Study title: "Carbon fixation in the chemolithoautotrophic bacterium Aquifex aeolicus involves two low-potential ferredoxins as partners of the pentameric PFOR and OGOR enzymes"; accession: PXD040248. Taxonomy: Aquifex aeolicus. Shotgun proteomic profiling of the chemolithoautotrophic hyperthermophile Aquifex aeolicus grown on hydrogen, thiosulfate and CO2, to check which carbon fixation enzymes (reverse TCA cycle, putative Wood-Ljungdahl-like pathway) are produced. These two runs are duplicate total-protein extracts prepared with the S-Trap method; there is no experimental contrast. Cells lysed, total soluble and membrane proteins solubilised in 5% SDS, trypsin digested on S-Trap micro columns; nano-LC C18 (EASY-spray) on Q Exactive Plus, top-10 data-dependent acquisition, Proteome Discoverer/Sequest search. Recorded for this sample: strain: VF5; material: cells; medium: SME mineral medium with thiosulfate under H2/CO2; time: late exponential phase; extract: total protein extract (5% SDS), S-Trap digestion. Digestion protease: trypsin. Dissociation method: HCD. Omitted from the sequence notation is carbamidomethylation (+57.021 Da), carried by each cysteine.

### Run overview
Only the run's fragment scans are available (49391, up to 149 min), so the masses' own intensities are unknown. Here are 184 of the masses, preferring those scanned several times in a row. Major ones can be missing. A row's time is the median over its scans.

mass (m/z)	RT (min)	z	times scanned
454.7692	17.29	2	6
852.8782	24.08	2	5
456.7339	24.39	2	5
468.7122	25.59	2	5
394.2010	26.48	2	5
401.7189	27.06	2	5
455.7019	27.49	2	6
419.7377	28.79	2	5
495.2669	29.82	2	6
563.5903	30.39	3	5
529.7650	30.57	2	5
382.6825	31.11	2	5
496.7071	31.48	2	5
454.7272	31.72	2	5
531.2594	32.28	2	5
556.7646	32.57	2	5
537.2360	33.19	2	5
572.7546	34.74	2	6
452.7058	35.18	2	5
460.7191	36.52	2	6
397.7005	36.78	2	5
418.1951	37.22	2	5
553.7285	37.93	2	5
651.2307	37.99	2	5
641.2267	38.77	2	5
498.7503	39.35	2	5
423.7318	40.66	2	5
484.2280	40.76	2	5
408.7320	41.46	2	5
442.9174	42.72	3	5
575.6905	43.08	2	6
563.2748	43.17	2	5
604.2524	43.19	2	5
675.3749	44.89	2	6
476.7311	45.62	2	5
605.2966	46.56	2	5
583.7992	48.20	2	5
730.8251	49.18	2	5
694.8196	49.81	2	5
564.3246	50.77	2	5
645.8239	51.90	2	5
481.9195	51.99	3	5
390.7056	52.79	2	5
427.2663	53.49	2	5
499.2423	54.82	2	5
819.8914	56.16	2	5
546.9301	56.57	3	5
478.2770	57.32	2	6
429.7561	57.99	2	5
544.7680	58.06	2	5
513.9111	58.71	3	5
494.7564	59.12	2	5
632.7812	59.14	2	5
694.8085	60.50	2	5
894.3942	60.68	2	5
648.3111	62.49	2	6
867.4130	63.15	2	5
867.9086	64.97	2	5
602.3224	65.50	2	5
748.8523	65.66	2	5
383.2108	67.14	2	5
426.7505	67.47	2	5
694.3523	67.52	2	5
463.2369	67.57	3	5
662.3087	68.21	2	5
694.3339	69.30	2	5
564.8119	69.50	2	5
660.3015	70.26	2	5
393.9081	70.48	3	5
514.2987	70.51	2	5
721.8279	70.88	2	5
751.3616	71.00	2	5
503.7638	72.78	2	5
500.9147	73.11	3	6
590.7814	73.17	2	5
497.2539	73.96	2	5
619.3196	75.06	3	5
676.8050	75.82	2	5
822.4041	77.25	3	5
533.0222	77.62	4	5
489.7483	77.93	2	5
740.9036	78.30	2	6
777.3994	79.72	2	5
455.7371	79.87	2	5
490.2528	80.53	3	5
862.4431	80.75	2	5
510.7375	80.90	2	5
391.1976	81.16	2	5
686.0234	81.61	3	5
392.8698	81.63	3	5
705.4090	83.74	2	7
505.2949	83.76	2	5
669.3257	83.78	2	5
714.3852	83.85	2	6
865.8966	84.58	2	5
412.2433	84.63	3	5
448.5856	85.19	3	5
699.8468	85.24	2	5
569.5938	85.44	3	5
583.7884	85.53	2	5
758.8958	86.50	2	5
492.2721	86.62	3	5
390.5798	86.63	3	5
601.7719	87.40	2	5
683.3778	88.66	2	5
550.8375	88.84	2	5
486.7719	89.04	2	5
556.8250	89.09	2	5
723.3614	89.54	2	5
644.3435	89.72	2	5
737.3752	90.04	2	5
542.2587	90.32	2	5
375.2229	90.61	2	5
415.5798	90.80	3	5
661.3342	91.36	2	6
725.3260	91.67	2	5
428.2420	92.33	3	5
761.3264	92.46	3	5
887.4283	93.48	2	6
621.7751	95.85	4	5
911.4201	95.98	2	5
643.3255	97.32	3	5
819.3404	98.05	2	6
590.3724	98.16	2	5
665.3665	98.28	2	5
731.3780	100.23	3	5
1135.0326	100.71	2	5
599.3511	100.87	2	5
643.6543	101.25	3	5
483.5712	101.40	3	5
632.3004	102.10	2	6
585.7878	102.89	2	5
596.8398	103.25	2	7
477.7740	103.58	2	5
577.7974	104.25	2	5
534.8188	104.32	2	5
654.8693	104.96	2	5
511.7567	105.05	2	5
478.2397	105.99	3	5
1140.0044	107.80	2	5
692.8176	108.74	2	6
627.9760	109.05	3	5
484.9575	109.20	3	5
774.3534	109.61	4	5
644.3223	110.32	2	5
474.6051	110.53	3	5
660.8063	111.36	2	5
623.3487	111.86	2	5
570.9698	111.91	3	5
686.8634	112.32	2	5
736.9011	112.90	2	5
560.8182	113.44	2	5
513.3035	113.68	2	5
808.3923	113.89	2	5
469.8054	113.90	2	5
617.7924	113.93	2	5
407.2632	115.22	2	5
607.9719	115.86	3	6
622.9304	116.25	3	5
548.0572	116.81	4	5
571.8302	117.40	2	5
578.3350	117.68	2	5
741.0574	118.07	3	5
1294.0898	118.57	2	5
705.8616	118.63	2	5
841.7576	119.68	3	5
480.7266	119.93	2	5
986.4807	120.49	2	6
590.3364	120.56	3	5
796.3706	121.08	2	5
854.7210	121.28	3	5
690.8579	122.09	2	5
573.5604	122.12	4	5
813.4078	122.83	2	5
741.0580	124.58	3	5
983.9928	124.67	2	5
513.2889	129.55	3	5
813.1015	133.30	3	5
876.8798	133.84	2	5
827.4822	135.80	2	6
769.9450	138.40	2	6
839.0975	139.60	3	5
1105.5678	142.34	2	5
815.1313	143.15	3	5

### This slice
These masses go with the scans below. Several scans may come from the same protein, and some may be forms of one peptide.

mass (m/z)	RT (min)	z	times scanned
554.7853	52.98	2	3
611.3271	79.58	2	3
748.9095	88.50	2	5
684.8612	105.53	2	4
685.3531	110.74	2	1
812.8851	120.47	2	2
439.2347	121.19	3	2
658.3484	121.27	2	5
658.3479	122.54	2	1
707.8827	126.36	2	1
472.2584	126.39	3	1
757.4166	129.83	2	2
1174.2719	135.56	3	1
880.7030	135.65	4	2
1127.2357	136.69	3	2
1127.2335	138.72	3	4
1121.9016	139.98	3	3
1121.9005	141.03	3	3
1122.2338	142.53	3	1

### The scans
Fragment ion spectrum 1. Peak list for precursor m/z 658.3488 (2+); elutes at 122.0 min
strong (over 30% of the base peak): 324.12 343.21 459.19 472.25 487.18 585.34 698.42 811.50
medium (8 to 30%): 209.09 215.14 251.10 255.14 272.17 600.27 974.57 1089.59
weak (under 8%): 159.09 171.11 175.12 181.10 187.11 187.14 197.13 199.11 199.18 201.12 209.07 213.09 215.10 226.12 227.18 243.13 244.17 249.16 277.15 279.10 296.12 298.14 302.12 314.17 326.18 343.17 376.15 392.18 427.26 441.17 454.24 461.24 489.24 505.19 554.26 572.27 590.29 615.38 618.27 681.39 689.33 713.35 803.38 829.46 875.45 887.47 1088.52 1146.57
Candidate peptides:
- EPDYLLLEAPR | 99%
Source protein: Ferredoxin oxidoreductase alpha subunit (forA2, O67229)
Ions assigned:
mz,ion
698.42,y6
585.34,y5
811.50,y7
487.18,b4-H2O
324.12,b3-H2O
472.25,y4
343.21,y3
251.10,int DY-CO
600.27,b5-H2O
209.09,b2-H2O
1089.59,y9
272.17,y2
974.57,y8
255.14,y2-NH3
215.14,int LE-CO
175.12,y1
713.35,b6-H2O
376.15,int PDY
279.10,int DY
199.11,a2
326.18,y3-NH3
213.09,int PD
199.18,int LL-CO
392.18,int DYL
314.17,int LEA
243.13,int LE
489.24,int PDYL
277.15,int YL
249.16,int YL-CO
227.18,int LL
454.24,y4-H2O
505.19,b4
427.26,int LLEA
681.39,y6-NH3
298.14,int EAP
618.27,b5

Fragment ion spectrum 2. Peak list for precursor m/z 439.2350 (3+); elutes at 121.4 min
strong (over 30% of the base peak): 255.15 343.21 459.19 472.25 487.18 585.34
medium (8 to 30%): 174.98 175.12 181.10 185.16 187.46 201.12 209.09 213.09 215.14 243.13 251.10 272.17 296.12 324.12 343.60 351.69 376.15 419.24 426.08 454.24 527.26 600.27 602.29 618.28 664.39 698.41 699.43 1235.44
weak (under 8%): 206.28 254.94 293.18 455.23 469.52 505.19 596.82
Same neutral mass as scan 1, in a different charge state. The peaks in common include scan 1's b4, b5, y1, y2, y3, y4, y5 and y6.
Candidate peptides:
- EPDYLLLEAPR | 99%
Source protein: Ferredoxin oxidoreductase alpha subunit (forA2, O67229)
Ions assigned:
mz,ion
472.25,y4
343.21,y3
585.34,y5
487.18,b4-H2O
255.15,y2-NH3
175.12,y1
324.12,b3-H2O
272.17,y2
209.09,b2-H2O
618.28,b5
454.24,y4-H2O
215.14,int LE-CO
376.15,int PDY
243.13,int LE
698.41,y6
600.27,b5-H2O
213.09,int PD
455.23,y4-NH3
505.19,b4
293.18,y5²⁺

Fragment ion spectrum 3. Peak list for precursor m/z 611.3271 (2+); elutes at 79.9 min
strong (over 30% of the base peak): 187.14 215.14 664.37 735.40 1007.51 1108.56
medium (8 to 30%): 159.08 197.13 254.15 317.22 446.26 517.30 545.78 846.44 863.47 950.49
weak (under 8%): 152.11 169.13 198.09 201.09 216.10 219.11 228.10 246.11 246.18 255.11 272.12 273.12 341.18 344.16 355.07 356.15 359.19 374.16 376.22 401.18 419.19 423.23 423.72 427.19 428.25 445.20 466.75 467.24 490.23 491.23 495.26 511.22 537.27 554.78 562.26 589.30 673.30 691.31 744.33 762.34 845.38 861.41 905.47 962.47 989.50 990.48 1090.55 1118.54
Candidate peptides:
- ITGSQAFAEAVK | 99%
Source protein: Ferredoxin oxidoreductase alpha subunit (forA2, O67229)
Ions assigned:
mz,ion
1007.51,y10
187.14,a2
735.40,y7
1108.56,y11
215.14,b2
664.37,y6
517.30,y5
950.49,y9
317.22,y3
446.26,y4
254.15,b3-H2O
846.44,y8-NH3
545.78,y11-H2O²⁺
197.13,b2-H2O
159.08,int TG
246.18,y2
419.19,int AFAE
216.10,int SQ
1090.55,y11-H2O
495.26,y10-H2O²⁺
423.23,y8-H2O²⁺
989.50,y10-H2O
554.78,y11²⁺
246.11,int TGS
344.16,int GSQA
341.18,b4-H2O
374.16,int TGSQ
990.48,y10-NH3
466.75,y9-H2O²⁺
272.12,int AEA
198.09,int SQ-H2O
228.10,int TGS-H2O
467.24,y9-NH3²⁺
201.09,int AE
255.11,int GSQ-H2O
359.19,b4
273.12,int GSQ
428.25,y4-H2O
423.72,y8-NH3²⁺
219.11,int AF

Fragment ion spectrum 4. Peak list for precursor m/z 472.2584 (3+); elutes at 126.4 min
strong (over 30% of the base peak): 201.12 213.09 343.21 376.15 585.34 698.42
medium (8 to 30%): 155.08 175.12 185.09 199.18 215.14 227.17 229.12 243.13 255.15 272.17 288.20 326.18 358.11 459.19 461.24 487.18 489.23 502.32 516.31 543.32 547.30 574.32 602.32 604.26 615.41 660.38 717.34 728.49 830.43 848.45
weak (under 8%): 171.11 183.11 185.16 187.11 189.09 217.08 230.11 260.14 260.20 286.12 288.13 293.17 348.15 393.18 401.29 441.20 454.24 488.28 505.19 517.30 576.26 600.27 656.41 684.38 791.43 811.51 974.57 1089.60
Against scan 2, the neutral mass is about 99.07 Da heavier. Recurring here: scan 2's y1, y2, y3, y5, y5²⁺ and y6. Moved by the same mass: that scan's b4 to 604.26 (b5 here), b5 to 717.34 (b6 here).
Candidate peptides:
- VEPDYLLLEAPR | 99%
Source protein: Ferredoxin oxidoreductase alpha subunit (forA2, O67229)
Ions assigned:
mz,ion
585.34,y5
343.21,y3
376.15,int PDY
698.42,y6
201.12,a2
213.09,int PD
255.15,y2-NH3
175.12,y1
272.17,y2
229.12,b2
604.26,b5
717.34,b6
489.23,int PDYL
215.14,int LE-CO
243.13,int LE
602.32,int PDYLL
326.18,y3-NH3
199.18,int LL-CO
227.17,int LL
830.43,b7
185.09,int PD-CO
454.24,y4-H2O
1089.60,y9
811.51,y7
974.57,y8
293.17,y5²⁺
576.26,a5
505.19,int EPDY
441.20,b4

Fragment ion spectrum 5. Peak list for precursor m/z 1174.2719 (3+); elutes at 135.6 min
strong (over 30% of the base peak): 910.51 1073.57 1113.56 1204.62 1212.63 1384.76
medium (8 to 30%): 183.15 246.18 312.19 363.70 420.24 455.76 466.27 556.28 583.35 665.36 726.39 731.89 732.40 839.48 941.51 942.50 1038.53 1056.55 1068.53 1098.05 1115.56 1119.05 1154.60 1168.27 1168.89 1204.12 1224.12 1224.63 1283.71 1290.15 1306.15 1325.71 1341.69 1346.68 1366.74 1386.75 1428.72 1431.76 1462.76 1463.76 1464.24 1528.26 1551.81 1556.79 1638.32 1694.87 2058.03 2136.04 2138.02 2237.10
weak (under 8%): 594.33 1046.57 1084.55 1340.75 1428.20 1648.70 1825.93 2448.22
Candidate peptides:
- RANVDVAIAYPITPQSETMHLVGDLYAQGYVK via the M+1 peak | 99%
Source protein: Ferredoxin oxidoreductase alpha subunit (forA2, O67229)
Ions assigned:
mz,ion
1073.57,b10
1384.76,b13
1113.56,y10
1212.63,y11
910.51,b9
1204.62,b22²⁺+i
1068.53,y19²⁺
1154.60,b21²⁺
556.28,b5
1325.71,y12
2136.04,y19
1283.71,b12
1463.76,b27²⁺
839.48,b8
1098.05,b20²⁺
1224.12,y22²⁺
1204.12,b22²⁺
455.76,b9²⁺
1462.76,y13
941.51,y8
1168.27,precursor-NH3³⁺
466.27,y4
312.19,int PIT
1290.15,b24²⁺
726.39,b7
732.40,b14-H2O²⁺
420.24,b8²⁺
2058.03,b19
246.18,y2
665.36,y6
1119.05,y20²⁺
731.89,y13²⁺
1346.68,b25²⁺
363.70,b7²⁺
1038.53,y9-H2O
1056.55,y9
1638.32,y30-NH3²⁺
1366.74,b13-H2O
2237.10,y20
1694.87,y15
594.33,y5
1825.93,b17
1428.20,b26²⁺

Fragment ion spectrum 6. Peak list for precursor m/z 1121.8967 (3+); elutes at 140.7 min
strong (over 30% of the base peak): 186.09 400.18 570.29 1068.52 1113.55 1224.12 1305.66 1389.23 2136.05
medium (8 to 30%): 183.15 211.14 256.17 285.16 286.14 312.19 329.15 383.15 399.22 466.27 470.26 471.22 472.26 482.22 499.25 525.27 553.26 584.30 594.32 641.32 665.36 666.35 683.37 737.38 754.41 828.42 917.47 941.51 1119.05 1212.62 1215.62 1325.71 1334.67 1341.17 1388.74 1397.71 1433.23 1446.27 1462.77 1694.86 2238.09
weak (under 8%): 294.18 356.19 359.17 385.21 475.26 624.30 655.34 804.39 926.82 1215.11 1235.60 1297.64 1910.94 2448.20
Candidate peptides:
- ANVDVAIAYPITPQSETMHLVGDLYAQGYVK | 90%
Source protein: Ferredoxin oxidoreductase alpha subunit (forA2, O67229)
Ions assigned:
mz,ion
1224.12,y22²⁺
1068.52,y19²⁺
570.29,b6
1305.66,y23²⁺
400.18,b4
2136.05,y19
186.09,b2
1113.55,y10
553.26,b6-NH3
499.25,b5
1341.17,y24²⁺
1119.05,y20²⁺
312.19,int PIT
683.37,b7
754.41,b8
941.51,y8
666.35,b7-NH3
1212.62,y11
466.27,y4
665.36,y6
1462.77,y13
286.14,int DVA
482.22,b5-NH3
285.16,b3
1215.62,y22-H2O²⁺+i
737.38,b8-NH3
1325.71,b13
917.47,b9
1397.71,y25²⁺
1433.23,y26²⁺
211.14,int PI
383.15,b4-NH3
329.15,int NVD
256.17,int AIA
594.32,y5
399.22,int DVAI
828.42,y7
1694.86,y15
183.15,int PI-CO
294.18,int PIT-H2O
475.26,int YPIT
385.21,int VDVA
1910.94,y17
1215.11,y22-H2O²⁺

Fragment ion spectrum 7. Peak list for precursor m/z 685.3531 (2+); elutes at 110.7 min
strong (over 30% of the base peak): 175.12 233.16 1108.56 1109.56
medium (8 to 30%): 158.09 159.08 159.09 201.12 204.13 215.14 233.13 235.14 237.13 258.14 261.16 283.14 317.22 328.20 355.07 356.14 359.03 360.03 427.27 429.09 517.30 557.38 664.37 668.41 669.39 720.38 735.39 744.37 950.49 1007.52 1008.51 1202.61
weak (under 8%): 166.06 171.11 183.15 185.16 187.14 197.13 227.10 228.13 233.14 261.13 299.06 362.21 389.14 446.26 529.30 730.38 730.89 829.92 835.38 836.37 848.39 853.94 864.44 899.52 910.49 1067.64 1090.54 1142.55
Compared with scan 3, the neutral mass is about 148.05 Da heavier. Recurring here: scan 3's y3, y4, y5, y6 and y7.
Candidate peptides:
- FITGSQ(deam)AFAEAVK | 85%
- FITGSQAFAEAVK via the M+1 peak | 10%
A deamidated peptide is hard to tell from a heavier isotope of the unmodified one.
Source protein: Ferredoxin oxidoreductase alpha subunit (forA2, O67229)
Ions assigned for the first candidate:
mz,ion
233.16,a2
1109.56,y11
261.16,b2
1008.51,y10
735.39,y7
517.30,y5
664.37,y6
317.22,y3
446.26,y4
836.37,b8-NH3
864.44,y8
362.21,b3

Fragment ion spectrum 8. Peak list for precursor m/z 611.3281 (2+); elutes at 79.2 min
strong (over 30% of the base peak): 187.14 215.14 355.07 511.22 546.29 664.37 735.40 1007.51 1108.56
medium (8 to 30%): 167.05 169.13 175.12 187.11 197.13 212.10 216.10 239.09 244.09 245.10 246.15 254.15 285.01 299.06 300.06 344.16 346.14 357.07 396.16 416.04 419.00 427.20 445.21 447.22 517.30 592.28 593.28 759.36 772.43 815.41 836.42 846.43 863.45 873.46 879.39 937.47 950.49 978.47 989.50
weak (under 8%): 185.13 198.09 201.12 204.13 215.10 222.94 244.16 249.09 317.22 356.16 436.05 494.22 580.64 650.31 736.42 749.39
Same precursor as scan 3. The peaks in common include scan 3's b2, y3, y5, y6, y7, y9, y10 and y11.
Candidate peptides:
- ITGSQAFAEAVK | 99%
Source protein: Ferredoxin oxidoreductase alpha subunit (forA2, O67229)
Ions assigned:
mz,ion
1007.51,y10
215.14,b2
187.14,a2
735.40,y7
1108.56,y11
664.37,y6
197.13,b2-H2O
863.45,y8
950.49,y9
517.30,y5
254.15,b3-H2O
846.43,y8-NH3
759.36,b8-NH3
989.50,y10-H2O
244.16,a3
317.22,y3

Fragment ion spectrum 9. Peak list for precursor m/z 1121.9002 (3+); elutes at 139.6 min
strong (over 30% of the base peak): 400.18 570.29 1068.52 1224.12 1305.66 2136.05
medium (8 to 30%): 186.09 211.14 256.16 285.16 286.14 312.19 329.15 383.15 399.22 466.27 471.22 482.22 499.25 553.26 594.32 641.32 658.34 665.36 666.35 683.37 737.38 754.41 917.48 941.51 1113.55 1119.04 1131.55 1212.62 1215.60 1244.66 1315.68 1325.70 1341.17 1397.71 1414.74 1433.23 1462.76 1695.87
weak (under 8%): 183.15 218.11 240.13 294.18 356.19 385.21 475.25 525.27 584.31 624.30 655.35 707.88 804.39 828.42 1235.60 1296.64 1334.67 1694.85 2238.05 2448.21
Same precursor as scan 6. Shared peaks include that scan's y19, y19²⁺, y20²⁺, y22²⁺, y23²⁺, y24²⁺, y25²⁺ and y26²⁺.
Candidate peptides:
- ANVDVAIAYPITPQSETMHLVGDLYAQGYVK | 98%
Source protein: Ferredoxin oxidoreductase alpha subunit (forA2, O67229)
Ions assigned:
mz,ion
1224.12,y22²⁺
1068.52,y19²⁺
1305.66,y23²⁺
570.29,b6
2136.05,y19
400.18,b4
186.09,b2
1113.55,y10
499.25,b5
1119.04,y20²⁺
1341.17,y24²⁺
553.26,b6-NH3
683.37,b7
312.19,int PIT
754.41,b8
1212.62,y11
466.27,y4
666.35,b7-NH3
665.36,y6
941.51,y8
1462.76,y13
286.14,int DVA
482.22,b5-NH3
1325.70,b13
1433.23,y26²⁺
917.48,b9
594.32,y5
285.16,b3
1397.71,y25²⁺
737.38,b8-NH3
383.15,b4-NH3
1215.60,y22-NH3²⁺
329.15,int NVD
399.22,int DVAI
211.14,int PI
256.16,int AIA
183.15,int PI-CO
475.25,int YPIT
828.42,y7
294.18,int PIT-H2O
1296.64,y23-H2O²⁺
1694.85,y15
385.21,int VDVA

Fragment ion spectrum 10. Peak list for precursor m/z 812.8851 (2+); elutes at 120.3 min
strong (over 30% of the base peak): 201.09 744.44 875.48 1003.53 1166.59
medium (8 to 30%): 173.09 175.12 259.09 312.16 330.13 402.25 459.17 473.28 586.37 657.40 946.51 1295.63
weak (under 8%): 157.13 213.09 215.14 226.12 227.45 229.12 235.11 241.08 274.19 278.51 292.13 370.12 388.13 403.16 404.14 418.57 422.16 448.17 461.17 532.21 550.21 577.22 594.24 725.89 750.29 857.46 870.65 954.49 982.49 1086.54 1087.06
Candidate peptides:
- AEEEYGAMSAIAGAVR | 99%
Source protein: Ferredoxin oxidoreductase alpha subunit (forA2, O67229)
Ions assigned:
mz,ion
1003.53,y11
875.48,y9
744.44,y8
1166.59,y12
201.09,b2
946.51,y10
473.28,y5
330.13,b3
657.40,y7
173.09,a2
586.37,y6
1295.63,y13
402.25,y4
259.09,int EE
459.17,b4
175.12,y1
241.08,int EE-H2O
750.29,b7
422.16,int EEY
274.19,y2
404.14,int EEY-H2O
292.13,int YGA
857.46,y9-H2O
388.13,int EEE
370.12,int EEE-H2O

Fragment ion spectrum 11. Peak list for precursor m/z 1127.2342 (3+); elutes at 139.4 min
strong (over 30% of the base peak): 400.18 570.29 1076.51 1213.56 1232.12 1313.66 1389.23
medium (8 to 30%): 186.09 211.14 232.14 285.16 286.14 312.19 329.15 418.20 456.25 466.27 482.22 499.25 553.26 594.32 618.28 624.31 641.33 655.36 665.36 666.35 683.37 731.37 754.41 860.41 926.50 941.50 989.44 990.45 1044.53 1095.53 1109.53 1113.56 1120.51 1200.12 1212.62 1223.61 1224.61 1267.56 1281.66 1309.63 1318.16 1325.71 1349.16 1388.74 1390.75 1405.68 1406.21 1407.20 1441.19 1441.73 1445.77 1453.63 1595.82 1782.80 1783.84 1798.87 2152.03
Compared with scan 9, the neutral mass is about 16.00 Da heavier. The peaks in common include that scan's b8, b13, y4, y5, y6, y8, y10 and y11. Moved by the same mass, divided by the ion's charge: scan 9's y19 to 2152.03, y19²⁺ to 1076.51, y22²⁺ to 1232.12, y23²⁺ to 1313.66, y24²⁺ to 1349.16.
Candidate peptides:
- ANVDVAIAYPITPQSETM(ox)HLVGDLYAQGYVK | 98%
Source protein: Ferredoxin oxidoreductase alpha subunit (forA2, O67229)
Ions assigned:
mz,ion
1232.12,y22²⁺
1313.66,y23²⁺
1076.51,y19²⁺
400.18,b4
570.29,b6
186.09,b2
1113.56,y10
1349.16,y24²⁺
683.37,b7
2152.03,y19
553.26,b6-NH3
286.14,int DVA
312.19,int PIT
666.35,b7-NH3
1200.12,y22-CH4SO²⁺
754.41,b8
1044.53,y19-CH4SO²⁺
499.25,b5
665.36,y6
466.27,y4
482.22,b5-NH3
211.14,int PI
1325.71,b13
1095.53,y10-H2O
1212.62,y11
1223.61,y22-NH3²⁺
285.16,b3
594.32,y5
329.15,int NVD
941.50,y8

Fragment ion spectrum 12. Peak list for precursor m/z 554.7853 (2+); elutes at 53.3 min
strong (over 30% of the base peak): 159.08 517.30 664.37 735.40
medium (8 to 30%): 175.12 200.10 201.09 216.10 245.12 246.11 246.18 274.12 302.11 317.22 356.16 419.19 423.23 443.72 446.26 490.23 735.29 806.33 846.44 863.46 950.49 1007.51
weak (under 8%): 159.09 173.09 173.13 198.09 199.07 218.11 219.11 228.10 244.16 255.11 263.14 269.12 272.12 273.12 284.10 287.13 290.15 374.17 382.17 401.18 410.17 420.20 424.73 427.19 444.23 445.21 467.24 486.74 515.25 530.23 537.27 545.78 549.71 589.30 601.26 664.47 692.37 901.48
Compared with scan 3, the neutral mass is about 113.08 Da lighter. Recurring here: scan 3's y2, y3, y4, y5, y6, y7, y9 and y10. Shifted by that mass: that scan's b4 to 246.11 (b3 here).
Candidate peptides:
- TGSQAFAEAVK | 99%
Source protein: Ferredoxin oxidoreductase alpha subunit (forA2, O67229)
Ions assigned:
mz,ion
735.40,y7
664.37,y6
159.08,b2
517.30,y5
216.10,int SQ
863.46,y8
950.49,y9
846.44,y8-NH3
317.22,y3
1007.51,y10
419.19,int AFAE
246.18,y2
446.26,y4
246.11,b3
356.16,b4-H2O
201.09,int AE
423.23,y8-H2O²⁺
200.10,int QA
272.12,int AEA
467.24,y9-NH3²⁺
545.78,precursor-H2O²⁺
273.12,int GSQ
228.10,b3-H2O
219.11,int AF
287.13,int SQA
198.09,int SQ-H2O
269.12,int SQA-H2O
427.19,b5-H2O
374.17,b4
218.11,a3
173.09,int AE-CO
255.11,int GSQ-H2O

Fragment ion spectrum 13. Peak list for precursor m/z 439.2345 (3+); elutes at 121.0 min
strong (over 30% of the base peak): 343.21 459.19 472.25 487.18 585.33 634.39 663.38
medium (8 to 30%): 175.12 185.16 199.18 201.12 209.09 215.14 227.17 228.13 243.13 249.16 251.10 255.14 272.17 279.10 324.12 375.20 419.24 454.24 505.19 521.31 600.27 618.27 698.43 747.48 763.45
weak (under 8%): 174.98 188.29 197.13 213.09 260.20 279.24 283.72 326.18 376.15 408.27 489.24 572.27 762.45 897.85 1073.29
Same neutral mass as scan 1, at another charge. The peaks in common include that scan's b4, b5, y1, y2, y3, y4, y5 and y6.
Candidate peptides:
- EPDYLLLEAPR | 99%
Source protein: Ferredoxin oxidoreductase alpha subunit (forA2, O67229)
Ions assigned:
mz,ion
472.25,y4
585.33,y5
343.21,y3
487.18,b4-H2O
175.12,y1
255.14,y2-NH3
324.12,b3-H2O
199.18,int LL-CO
272.17,y2
251.10,int DY-CO
227.17,int LL
698.43,y6
454.24,y4-H2O
243.13,int LE
215.14,int LE-CO
618.27,b5
209.09,b2-H2O
279.10,int DY
505.19,b4
600.27,b5-H2O
213.09,int PD
376.15,int PDY
326.18,y3-NH3

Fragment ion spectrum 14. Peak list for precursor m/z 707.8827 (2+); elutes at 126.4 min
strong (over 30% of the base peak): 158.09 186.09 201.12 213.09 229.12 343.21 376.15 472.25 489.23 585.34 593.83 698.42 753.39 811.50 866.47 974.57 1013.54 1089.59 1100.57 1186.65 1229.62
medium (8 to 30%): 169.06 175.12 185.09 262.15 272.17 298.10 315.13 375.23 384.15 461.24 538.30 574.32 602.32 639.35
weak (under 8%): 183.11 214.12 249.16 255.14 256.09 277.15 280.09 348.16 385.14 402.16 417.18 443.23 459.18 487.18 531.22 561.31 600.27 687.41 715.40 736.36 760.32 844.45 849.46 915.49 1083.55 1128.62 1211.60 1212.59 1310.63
The same neutral mass as scan 4, in a different charge state and at about the same time. Recurring here: that scan's y1, y2, y3, y5, y6, y7, y8 and y9.
Candidate peptides:
- VEPDYLLLEAPR | 99%
Source protein: Ferredoxin oxidoreductase alpha subunit (forA2, O67229)
Ions assigned:
mz,ion
1186.65,y10
698.42,y6
585.34,y5
376.15,int PDY
974.57,y8
213.09,int PD
811.50,y7
201.12,a2
472.25,y4
1089.59,y9
158.09,y1-NH3
489.23,int PDYL
229.12,b2
593.83,y10²⁺
343.21,y3
602.32,int PDYLL
272.17,y2
175.12,y1
185.09,int PD-CO
255.14,y2-NH3
715.40,int PDYLLL
277.15,int YL
249.16,int YL-CO

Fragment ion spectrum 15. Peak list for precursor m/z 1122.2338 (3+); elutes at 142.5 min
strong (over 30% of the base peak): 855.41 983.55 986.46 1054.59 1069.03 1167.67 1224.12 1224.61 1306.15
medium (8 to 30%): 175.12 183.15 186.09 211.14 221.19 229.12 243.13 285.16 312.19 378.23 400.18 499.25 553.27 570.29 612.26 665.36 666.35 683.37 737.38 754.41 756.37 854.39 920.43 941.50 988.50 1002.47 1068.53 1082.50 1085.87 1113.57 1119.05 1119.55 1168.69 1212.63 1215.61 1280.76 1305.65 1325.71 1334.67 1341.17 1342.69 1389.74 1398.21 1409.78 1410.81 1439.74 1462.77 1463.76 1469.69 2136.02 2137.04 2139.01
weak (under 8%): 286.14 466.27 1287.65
Candidate peptides:
- ANVDVAIAYPITPQSETMHLVGDLYAQGYVK via the M+1 peak | 80%
- ANVDVAIAYPITPQ(deam)SETMHLVGDLYAQGYVK | 10%
A deamidated peptide is hard to tell from a heavier isotope of the unmodified one.
Source protein: Ferredoxin oxidoreductase alpha subunit (forA2, O67229)
Ions assigned for the first candidate:
mz,ion
1224.61,y22²⁺+i
1224.12,y22²⁺
1306.15,y23²⁺+i
1069.03,y19²⁺+i
570.29,b6
2137.04,y19+i
1068.53,y19²⁺
1119.55,y20²⁺+i
1305.65,y23²⁺
186.09,b2
499.25,b5
400.18,b4
683.37,b7
1113.57,y10
1341.17,y24²⁺
2136.02,y19
312.19,int PIT
941.50,y8
553.27,b6-NH3
754.41,b8
665.36,y6
285.16,b3
1215.61,y22-NH3²⁺
1463.76,y13+i
1212.63,y11
1325.71,b13
737.38,b8-NH3
666.35,b7-NH3
1462.77,y13
1119.05,y20²⁺
466.27,y4
286.14,int DVA

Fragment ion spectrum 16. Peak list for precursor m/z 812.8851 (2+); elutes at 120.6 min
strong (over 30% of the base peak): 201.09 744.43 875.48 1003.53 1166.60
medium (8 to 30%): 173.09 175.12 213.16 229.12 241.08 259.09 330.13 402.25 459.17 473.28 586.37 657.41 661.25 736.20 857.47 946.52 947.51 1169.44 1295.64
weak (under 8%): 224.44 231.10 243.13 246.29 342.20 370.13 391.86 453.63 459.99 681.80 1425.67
Same precursor as scan 10 and at about the same time. The peaks in common include that scan's y6, y7, y8, y9, y10, y11, y12 and y13.
Candidate peptides:
- AEEEYGAMSAIAGAVR | 99%
Source protein: Ferredoxin oxidoreductase alpha subunit (forA2, O67229)
Ions assigned:
mz,ion
1003.53,y11
1166.60,y12
744.43,y8
875.48,y9
201.09,b2
473.28,y5
259.09,int EE
330.13,b3
173.09,a2
946.52,y10
857.47,y9-H2O
657.41,y7
402.25,y4
175.12,y1
459.17,b4
1295.64,y13
586.37,y6
241.08,int EE-H2O
661.25,b6-H2O
231.10,int EE-CO

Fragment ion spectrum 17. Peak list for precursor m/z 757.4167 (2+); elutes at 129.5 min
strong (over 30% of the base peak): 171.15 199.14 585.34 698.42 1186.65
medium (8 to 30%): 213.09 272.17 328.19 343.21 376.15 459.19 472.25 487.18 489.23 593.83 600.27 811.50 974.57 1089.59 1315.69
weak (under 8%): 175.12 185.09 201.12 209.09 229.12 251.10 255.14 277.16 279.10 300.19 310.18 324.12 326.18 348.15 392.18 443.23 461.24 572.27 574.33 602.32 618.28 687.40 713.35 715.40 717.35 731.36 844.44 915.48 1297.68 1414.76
Compared with scan 4, this peptide measures about 99.07 Da heavier. Recurring here: scan 4's y1, y2, y3, y5, y6, y7, y8 and y9. Shifted by that mass: scan 4's b2 to 328.19 (b3 here).
Candidate peptides:
- VVEPDYLLLEAPR | 99%
Source protein: Ferredoxin oxidoreductase alpha subunit (forA2, O67229)
Ions assigned:
mz,ion
1186.65,y10
171.15,a2
199.14,b2
698.42,y6
585.34,y5
1315.69,y11
811.50,y7
974.57,y8
472.25,y4
343.21,y3
376.15,int PDY
1089.59,y9
593.83,y10²⁺
213.09,int PD
272.17,y2
489.23,int PDYL
328.19,b3
1297.68,y11-H2O
602.32,int PDYLL
229.12,int VE
251.10,int DY-CO
185.09,int PD-CO
255.14,y2-NH3
715.40,int PDYLLL
175.12,y1
201.12,int VE-CO
1414.76,y12
326.18,y3-NH3
279.10,int DY
300.19,a3
310.18,b3-H2O
277.16,int YL
392.18,int DYL

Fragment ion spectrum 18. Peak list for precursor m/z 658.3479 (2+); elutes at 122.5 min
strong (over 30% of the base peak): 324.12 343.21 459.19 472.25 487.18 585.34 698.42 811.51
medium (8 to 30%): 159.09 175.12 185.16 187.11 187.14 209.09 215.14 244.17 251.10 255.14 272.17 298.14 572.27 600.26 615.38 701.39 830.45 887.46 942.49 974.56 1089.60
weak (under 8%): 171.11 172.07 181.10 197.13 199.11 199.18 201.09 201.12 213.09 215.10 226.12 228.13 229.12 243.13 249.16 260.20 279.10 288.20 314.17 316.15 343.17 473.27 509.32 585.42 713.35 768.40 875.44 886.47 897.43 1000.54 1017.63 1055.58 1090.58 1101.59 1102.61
The same neutral mass as scan 13, at another charge, but 2 min later. The peaks in common include that scan's y1, y2, y3, y4, y5 and y6.
Candidate peptides:
- EPDYLLLEAPR | 99%
Source protein: Ferredoxin oxidoreductase alpha subunit (forA2, O67229)
Ions assigned:
mz,ion
698.42,y6
585.34,y5
811.51,y7
487.18,b4-H2O
472.25,y4
324.12,b3-H2O
343.21,y3
251.10,int DY-CO
600.26,b5-H2O
209.09,b2-H2O
272.17,y2
215.14,int LE-CO
175.12,y1
1089.60,y9
974.56,y8
298.14,int EAP
255.14,y2-NH3
199.11,a2
314.17,int LEA
279.10,int DY
213.09,int PD
713.35,b6-H2O
243.13,int LE
201.09,int EA

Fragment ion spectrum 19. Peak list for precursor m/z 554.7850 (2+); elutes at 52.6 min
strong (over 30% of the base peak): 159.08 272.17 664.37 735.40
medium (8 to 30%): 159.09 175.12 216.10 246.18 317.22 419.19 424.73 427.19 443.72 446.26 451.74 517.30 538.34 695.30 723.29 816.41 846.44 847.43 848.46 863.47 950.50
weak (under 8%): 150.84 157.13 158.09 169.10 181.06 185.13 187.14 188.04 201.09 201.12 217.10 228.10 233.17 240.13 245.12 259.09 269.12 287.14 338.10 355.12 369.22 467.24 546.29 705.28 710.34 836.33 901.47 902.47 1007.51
Same precursor as scan 12. Shared peaks include that scan's y3, y4, y5, y6, y7, y8, y9 and y10.
Candidate peptides:
- TGSQAFAEAVK | 99%
Source protein: Ferredoxin oxidoreductase alpha subunit (forA2, O67229)
Ions assigned:
mz,ion
735.40,y7
664.37,y6
159.08,b2
517.30,y5
950.50,y9
246.18,y2
863.47,y8
419.19,int AFAE
446.26,y4
846.44,y8-NH3
317.22,y3
427.19,b5-H2O
1007.51,y10
228.10,b3-H2O
467.24,y9-NH3²⁺
269.12,int SQA-H2O
287.14,int SQA

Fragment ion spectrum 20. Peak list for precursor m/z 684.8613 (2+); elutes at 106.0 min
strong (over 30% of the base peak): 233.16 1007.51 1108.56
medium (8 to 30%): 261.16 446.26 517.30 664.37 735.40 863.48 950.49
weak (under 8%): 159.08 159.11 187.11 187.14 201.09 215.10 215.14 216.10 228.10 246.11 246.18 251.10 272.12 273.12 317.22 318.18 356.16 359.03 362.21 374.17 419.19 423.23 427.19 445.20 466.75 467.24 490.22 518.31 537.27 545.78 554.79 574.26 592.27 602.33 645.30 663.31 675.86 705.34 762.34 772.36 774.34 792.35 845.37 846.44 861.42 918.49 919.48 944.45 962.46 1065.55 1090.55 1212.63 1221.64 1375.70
Against scan 7, the neutral mass is about 0.98 Da lighter. The peaks in common include that scan's b2, b3, y3, y4, y5, y6 and y7. Moved by the same mass: scan 7's y10 to 1007.51, y11 to 1108.56.
Candidate peptides:
- FITGSQAFAEAVK | 99%
Source protein: Ferredoxin oxidoreductase alpha subunit (forA2, O67229)
Ions assigned:
mz,ion
233.16,a2
1108.56,y11
1007.51,y10
261.16,b2
735.40,y7
664.37,y6
950.49,y9
517.30,y5
446.26,y4
317.22,y3
159.08,int TG
1090.55,y11-H2O
545.78,y11-H2O²⁺
846.44,y8-NH3
362.21,b3
246.18,y2
216.10,int SQ
215.14,int IT
675.86,precursor-H2O²⁺
246.11,int TGS
554.79,y11²⁺
1221.64,y12
228.10,int TGS-H2O
466.75,y9-H2O²⁺
374.17,int TGSQ
272.12,int AEA
201.09,int AE
187.14,int IT-CO
423.23,y8-H2O²⁺
467.24,y9-NH3²⁺
273.12,int GSQ

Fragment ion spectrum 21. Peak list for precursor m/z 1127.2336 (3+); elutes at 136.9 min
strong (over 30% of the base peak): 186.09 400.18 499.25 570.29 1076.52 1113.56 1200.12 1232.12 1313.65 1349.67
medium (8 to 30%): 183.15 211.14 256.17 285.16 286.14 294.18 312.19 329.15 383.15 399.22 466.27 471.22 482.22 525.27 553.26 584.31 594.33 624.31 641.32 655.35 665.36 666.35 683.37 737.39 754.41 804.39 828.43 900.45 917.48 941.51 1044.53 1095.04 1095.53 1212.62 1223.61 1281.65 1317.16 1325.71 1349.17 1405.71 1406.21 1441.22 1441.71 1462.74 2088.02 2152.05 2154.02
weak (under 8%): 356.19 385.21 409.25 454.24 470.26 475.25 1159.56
Same precursor as scan 11, but 2 min earlier. The peaks in common include scan 11's y8, y10, y11, y19, y19²⁺, y22²⁺, y23²⁺ and y24²⁺.
Candidate peptides:
- ANVDVAIAYPITPQSETM(ox)HLVGDLYAQGYVK | 98%
Source protein: Ferredoxin oxidoreductase alpha subunit (forA2, O67229)
Ions assigned:
mz,ion
1232.12,y22²⁺
1076.52,y19²⁺
570.29,b6
400.18,b4
1313.65,y23²⁺
1349.67,b25-NH3²⁺
1200.12,y22-CH4SO²⁺
186.09,b2
499.25,b5
1113.56,y10
553.26,b6-NH3
941.51,y8
683.37,b7
466.27,y4
2152.05,y19
666.35,b7-NH3
754.41,b8
1349.17,y24²⁺
1281.65,y23-CH4SO²⁺
312.19,int PIT
1044.53,y19-CH4SO²⁺
1212.62,y11
665.36,y6
1406.21,y25²⁺+i
286.14,int DVA
737.39,b8-NH3
594.33,y5
1325.71,b13
383.15,b4-NH3
329.15,int NVD
828.43,y7
917.48,b9
285.16,b3
1441.22,y26²⁺
1223.61,y22-NH3²⁺
256.17,int AIA
1317.16,y24-CH4SO²⁺
294.18,int PIT-H2O
900.45,b9-NH3
183.15,int PI-CO
1405.71,y25²⁺
211.14,int PI
482.22,b5-NH3
399.22,int DVAI
475.25,int YPIT
385.21,int VDVA
409.25,y3

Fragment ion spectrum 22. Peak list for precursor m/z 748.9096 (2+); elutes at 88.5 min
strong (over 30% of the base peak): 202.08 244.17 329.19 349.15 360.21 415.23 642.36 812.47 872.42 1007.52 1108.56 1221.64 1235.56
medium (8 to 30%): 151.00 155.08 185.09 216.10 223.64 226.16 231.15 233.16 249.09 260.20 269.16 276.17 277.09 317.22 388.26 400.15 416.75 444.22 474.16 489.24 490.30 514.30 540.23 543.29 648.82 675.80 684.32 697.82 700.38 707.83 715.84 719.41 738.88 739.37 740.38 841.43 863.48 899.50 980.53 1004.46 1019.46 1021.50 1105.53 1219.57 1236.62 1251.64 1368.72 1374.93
Relative to scan 20, this peptide measures about 128.10 Da heavier. Shared peaks include that scan's y3, y10, y11 and y12. Moved by the same mass: scan 20's b3 to 490.30 (b4 here).
Candidate peptides:
- KFITGSQAFAEAVK | 99%
Source protein: Ferredoxin oxidoreductase alpha subunit (forA2, O67229)
Ions assigned:
mz,ion
1108.56,y11
1007.52,y10
1221.64,y12
1368.72,y13
276.17,b2
1251.64,b12
740.38,precursor-NH3²⁺
317.22,y3
490.30,b4
980.53,b9
863.48,y8
Probably mixed in: M(ox)ENTMGDWVGNPK, charge 2, m/z 747.82; its peaks: y2 244.17, b2 277.09, y4 415.23, y5 514.30, y6 700.38, y8 872.42

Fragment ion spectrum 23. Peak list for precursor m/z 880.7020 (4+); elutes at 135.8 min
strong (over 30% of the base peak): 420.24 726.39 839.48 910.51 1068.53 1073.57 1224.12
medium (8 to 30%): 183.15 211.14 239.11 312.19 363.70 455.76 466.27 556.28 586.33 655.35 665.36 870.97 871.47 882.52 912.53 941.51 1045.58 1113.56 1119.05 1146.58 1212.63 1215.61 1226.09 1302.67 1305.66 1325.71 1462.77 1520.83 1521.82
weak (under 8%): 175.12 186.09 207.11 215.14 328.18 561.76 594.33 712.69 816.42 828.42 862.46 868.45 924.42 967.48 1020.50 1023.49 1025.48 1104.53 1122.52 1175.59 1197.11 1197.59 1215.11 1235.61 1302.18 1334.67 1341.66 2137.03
Compared with scan 9, the neutral mass is about 156.10 Da heavier. Shared peaks include that scan's y8, y10, y11, y13, y19²⁺, y20²⁺, y22²⁺ and y23²⁺. Moved by the same mass: scan 9's b4 to 556.28 (b5 here), b5 to 655.35 (b6 here), b6 to 726.39 (b7 here), b7 to 839.48 (b8 here), b8 to 910.51 (b9 here).
Candidate peptides:
- RANVDVAIAYPITPQSETMHLVGDLYAQGYVK | 99%
Source protein: Ferredoxin oxidoreductase alpha subunit (forA2, O67229)
Ions assigned:
mz,ion
910.51,b9
726.39,b7
1224.12,y22²⁺
1073.57,b10
1068.53,y19²⁺
839.48,b8
420.24,b8²⁺
363.70,b7²⁺
1119.05,y20²⁺
312.19,int PIT
455.76,b9²⁺
183.15,int PI-CO
1113.56,y10
655.35,b6
211.14,int PI
1212.63,y11
1045.58,a10
556.28,b5
1462.77,y13
466.27,y4
1325.71,y12
665.36,y6
941.51,y8
1305.66,y23²⁺
882.52,a9
1215.61,y22-NH3²⁺
816.42,y22³⁺
1175.59,y21²⁺
828.42,y7
215.14,int IT
594.33,y5
186.09,int AN
1215.11,y22-H2O²⁺
328.18,b6²⁺
712.69,y19³⁺

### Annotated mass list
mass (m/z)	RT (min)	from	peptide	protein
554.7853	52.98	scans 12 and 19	TGSQAFAEAVK	forA2
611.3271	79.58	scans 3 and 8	ITGSQAFAEAVK	forA2
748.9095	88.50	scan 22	KFITGSQAFAEAVK	forA2
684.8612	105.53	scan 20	FITGSQAFAEAVK	forA2
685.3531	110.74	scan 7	FITGSQ(deam)AFAEAVK	forA2
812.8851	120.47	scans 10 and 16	AEEEYGAMSAIAGAVR	forA2
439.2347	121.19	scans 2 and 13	EPDYLLLEAPR	forA2
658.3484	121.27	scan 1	EPDYLLLEAPR	forA2
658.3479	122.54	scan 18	EPDYLLLEAPR	forA2
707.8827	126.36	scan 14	VEPDYLLLEAPR	forA2
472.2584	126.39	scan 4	VEPDYLLLEAPR	forA2
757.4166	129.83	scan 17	VVEPDYLLLEAPR	forA2
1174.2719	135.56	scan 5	RANVDVAIAYPITPQSETMHLVGDLYAQGYVK via the M+1 peak	forA2
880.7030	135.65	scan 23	RANVDVAIAYPITPQSETMHLVGDLYAQGYVK	forA2
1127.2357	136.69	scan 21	ANVDVAIAYPITPQSETM(ox)HLVGDLYAQGYVK	forA2
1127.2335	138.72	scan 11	ANVDVAIAYPITPQSETM(ox)HLVGDLYAQGYVK	forA2
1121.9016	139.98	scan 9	ANVDVAIAYPITPQSETMHLVGDLYAQGYVK	forA2
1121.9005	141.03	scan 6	ANVDVAIAYPITPQSETMHLVGDLYAQGYVK	forA2
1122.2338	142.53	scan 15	ANVDVAIAYPITPQSETMHLVGDLYAQGYVK via the M+1 peak (uncertain)	forA2

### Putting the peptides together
- Scans 1, 2, 3, 4, 5, 6, 7, 8, 9, 10, 11, 12, 13, 14, 15, 16, 17, 18, 19, 20, 21, 22 and 23: 10 peptides of Ferredoxin oxidoreductase alpha subunit (forA2, O67229). These scans cover residues 6-18, 21-66 and 71-86 of its 389 residues.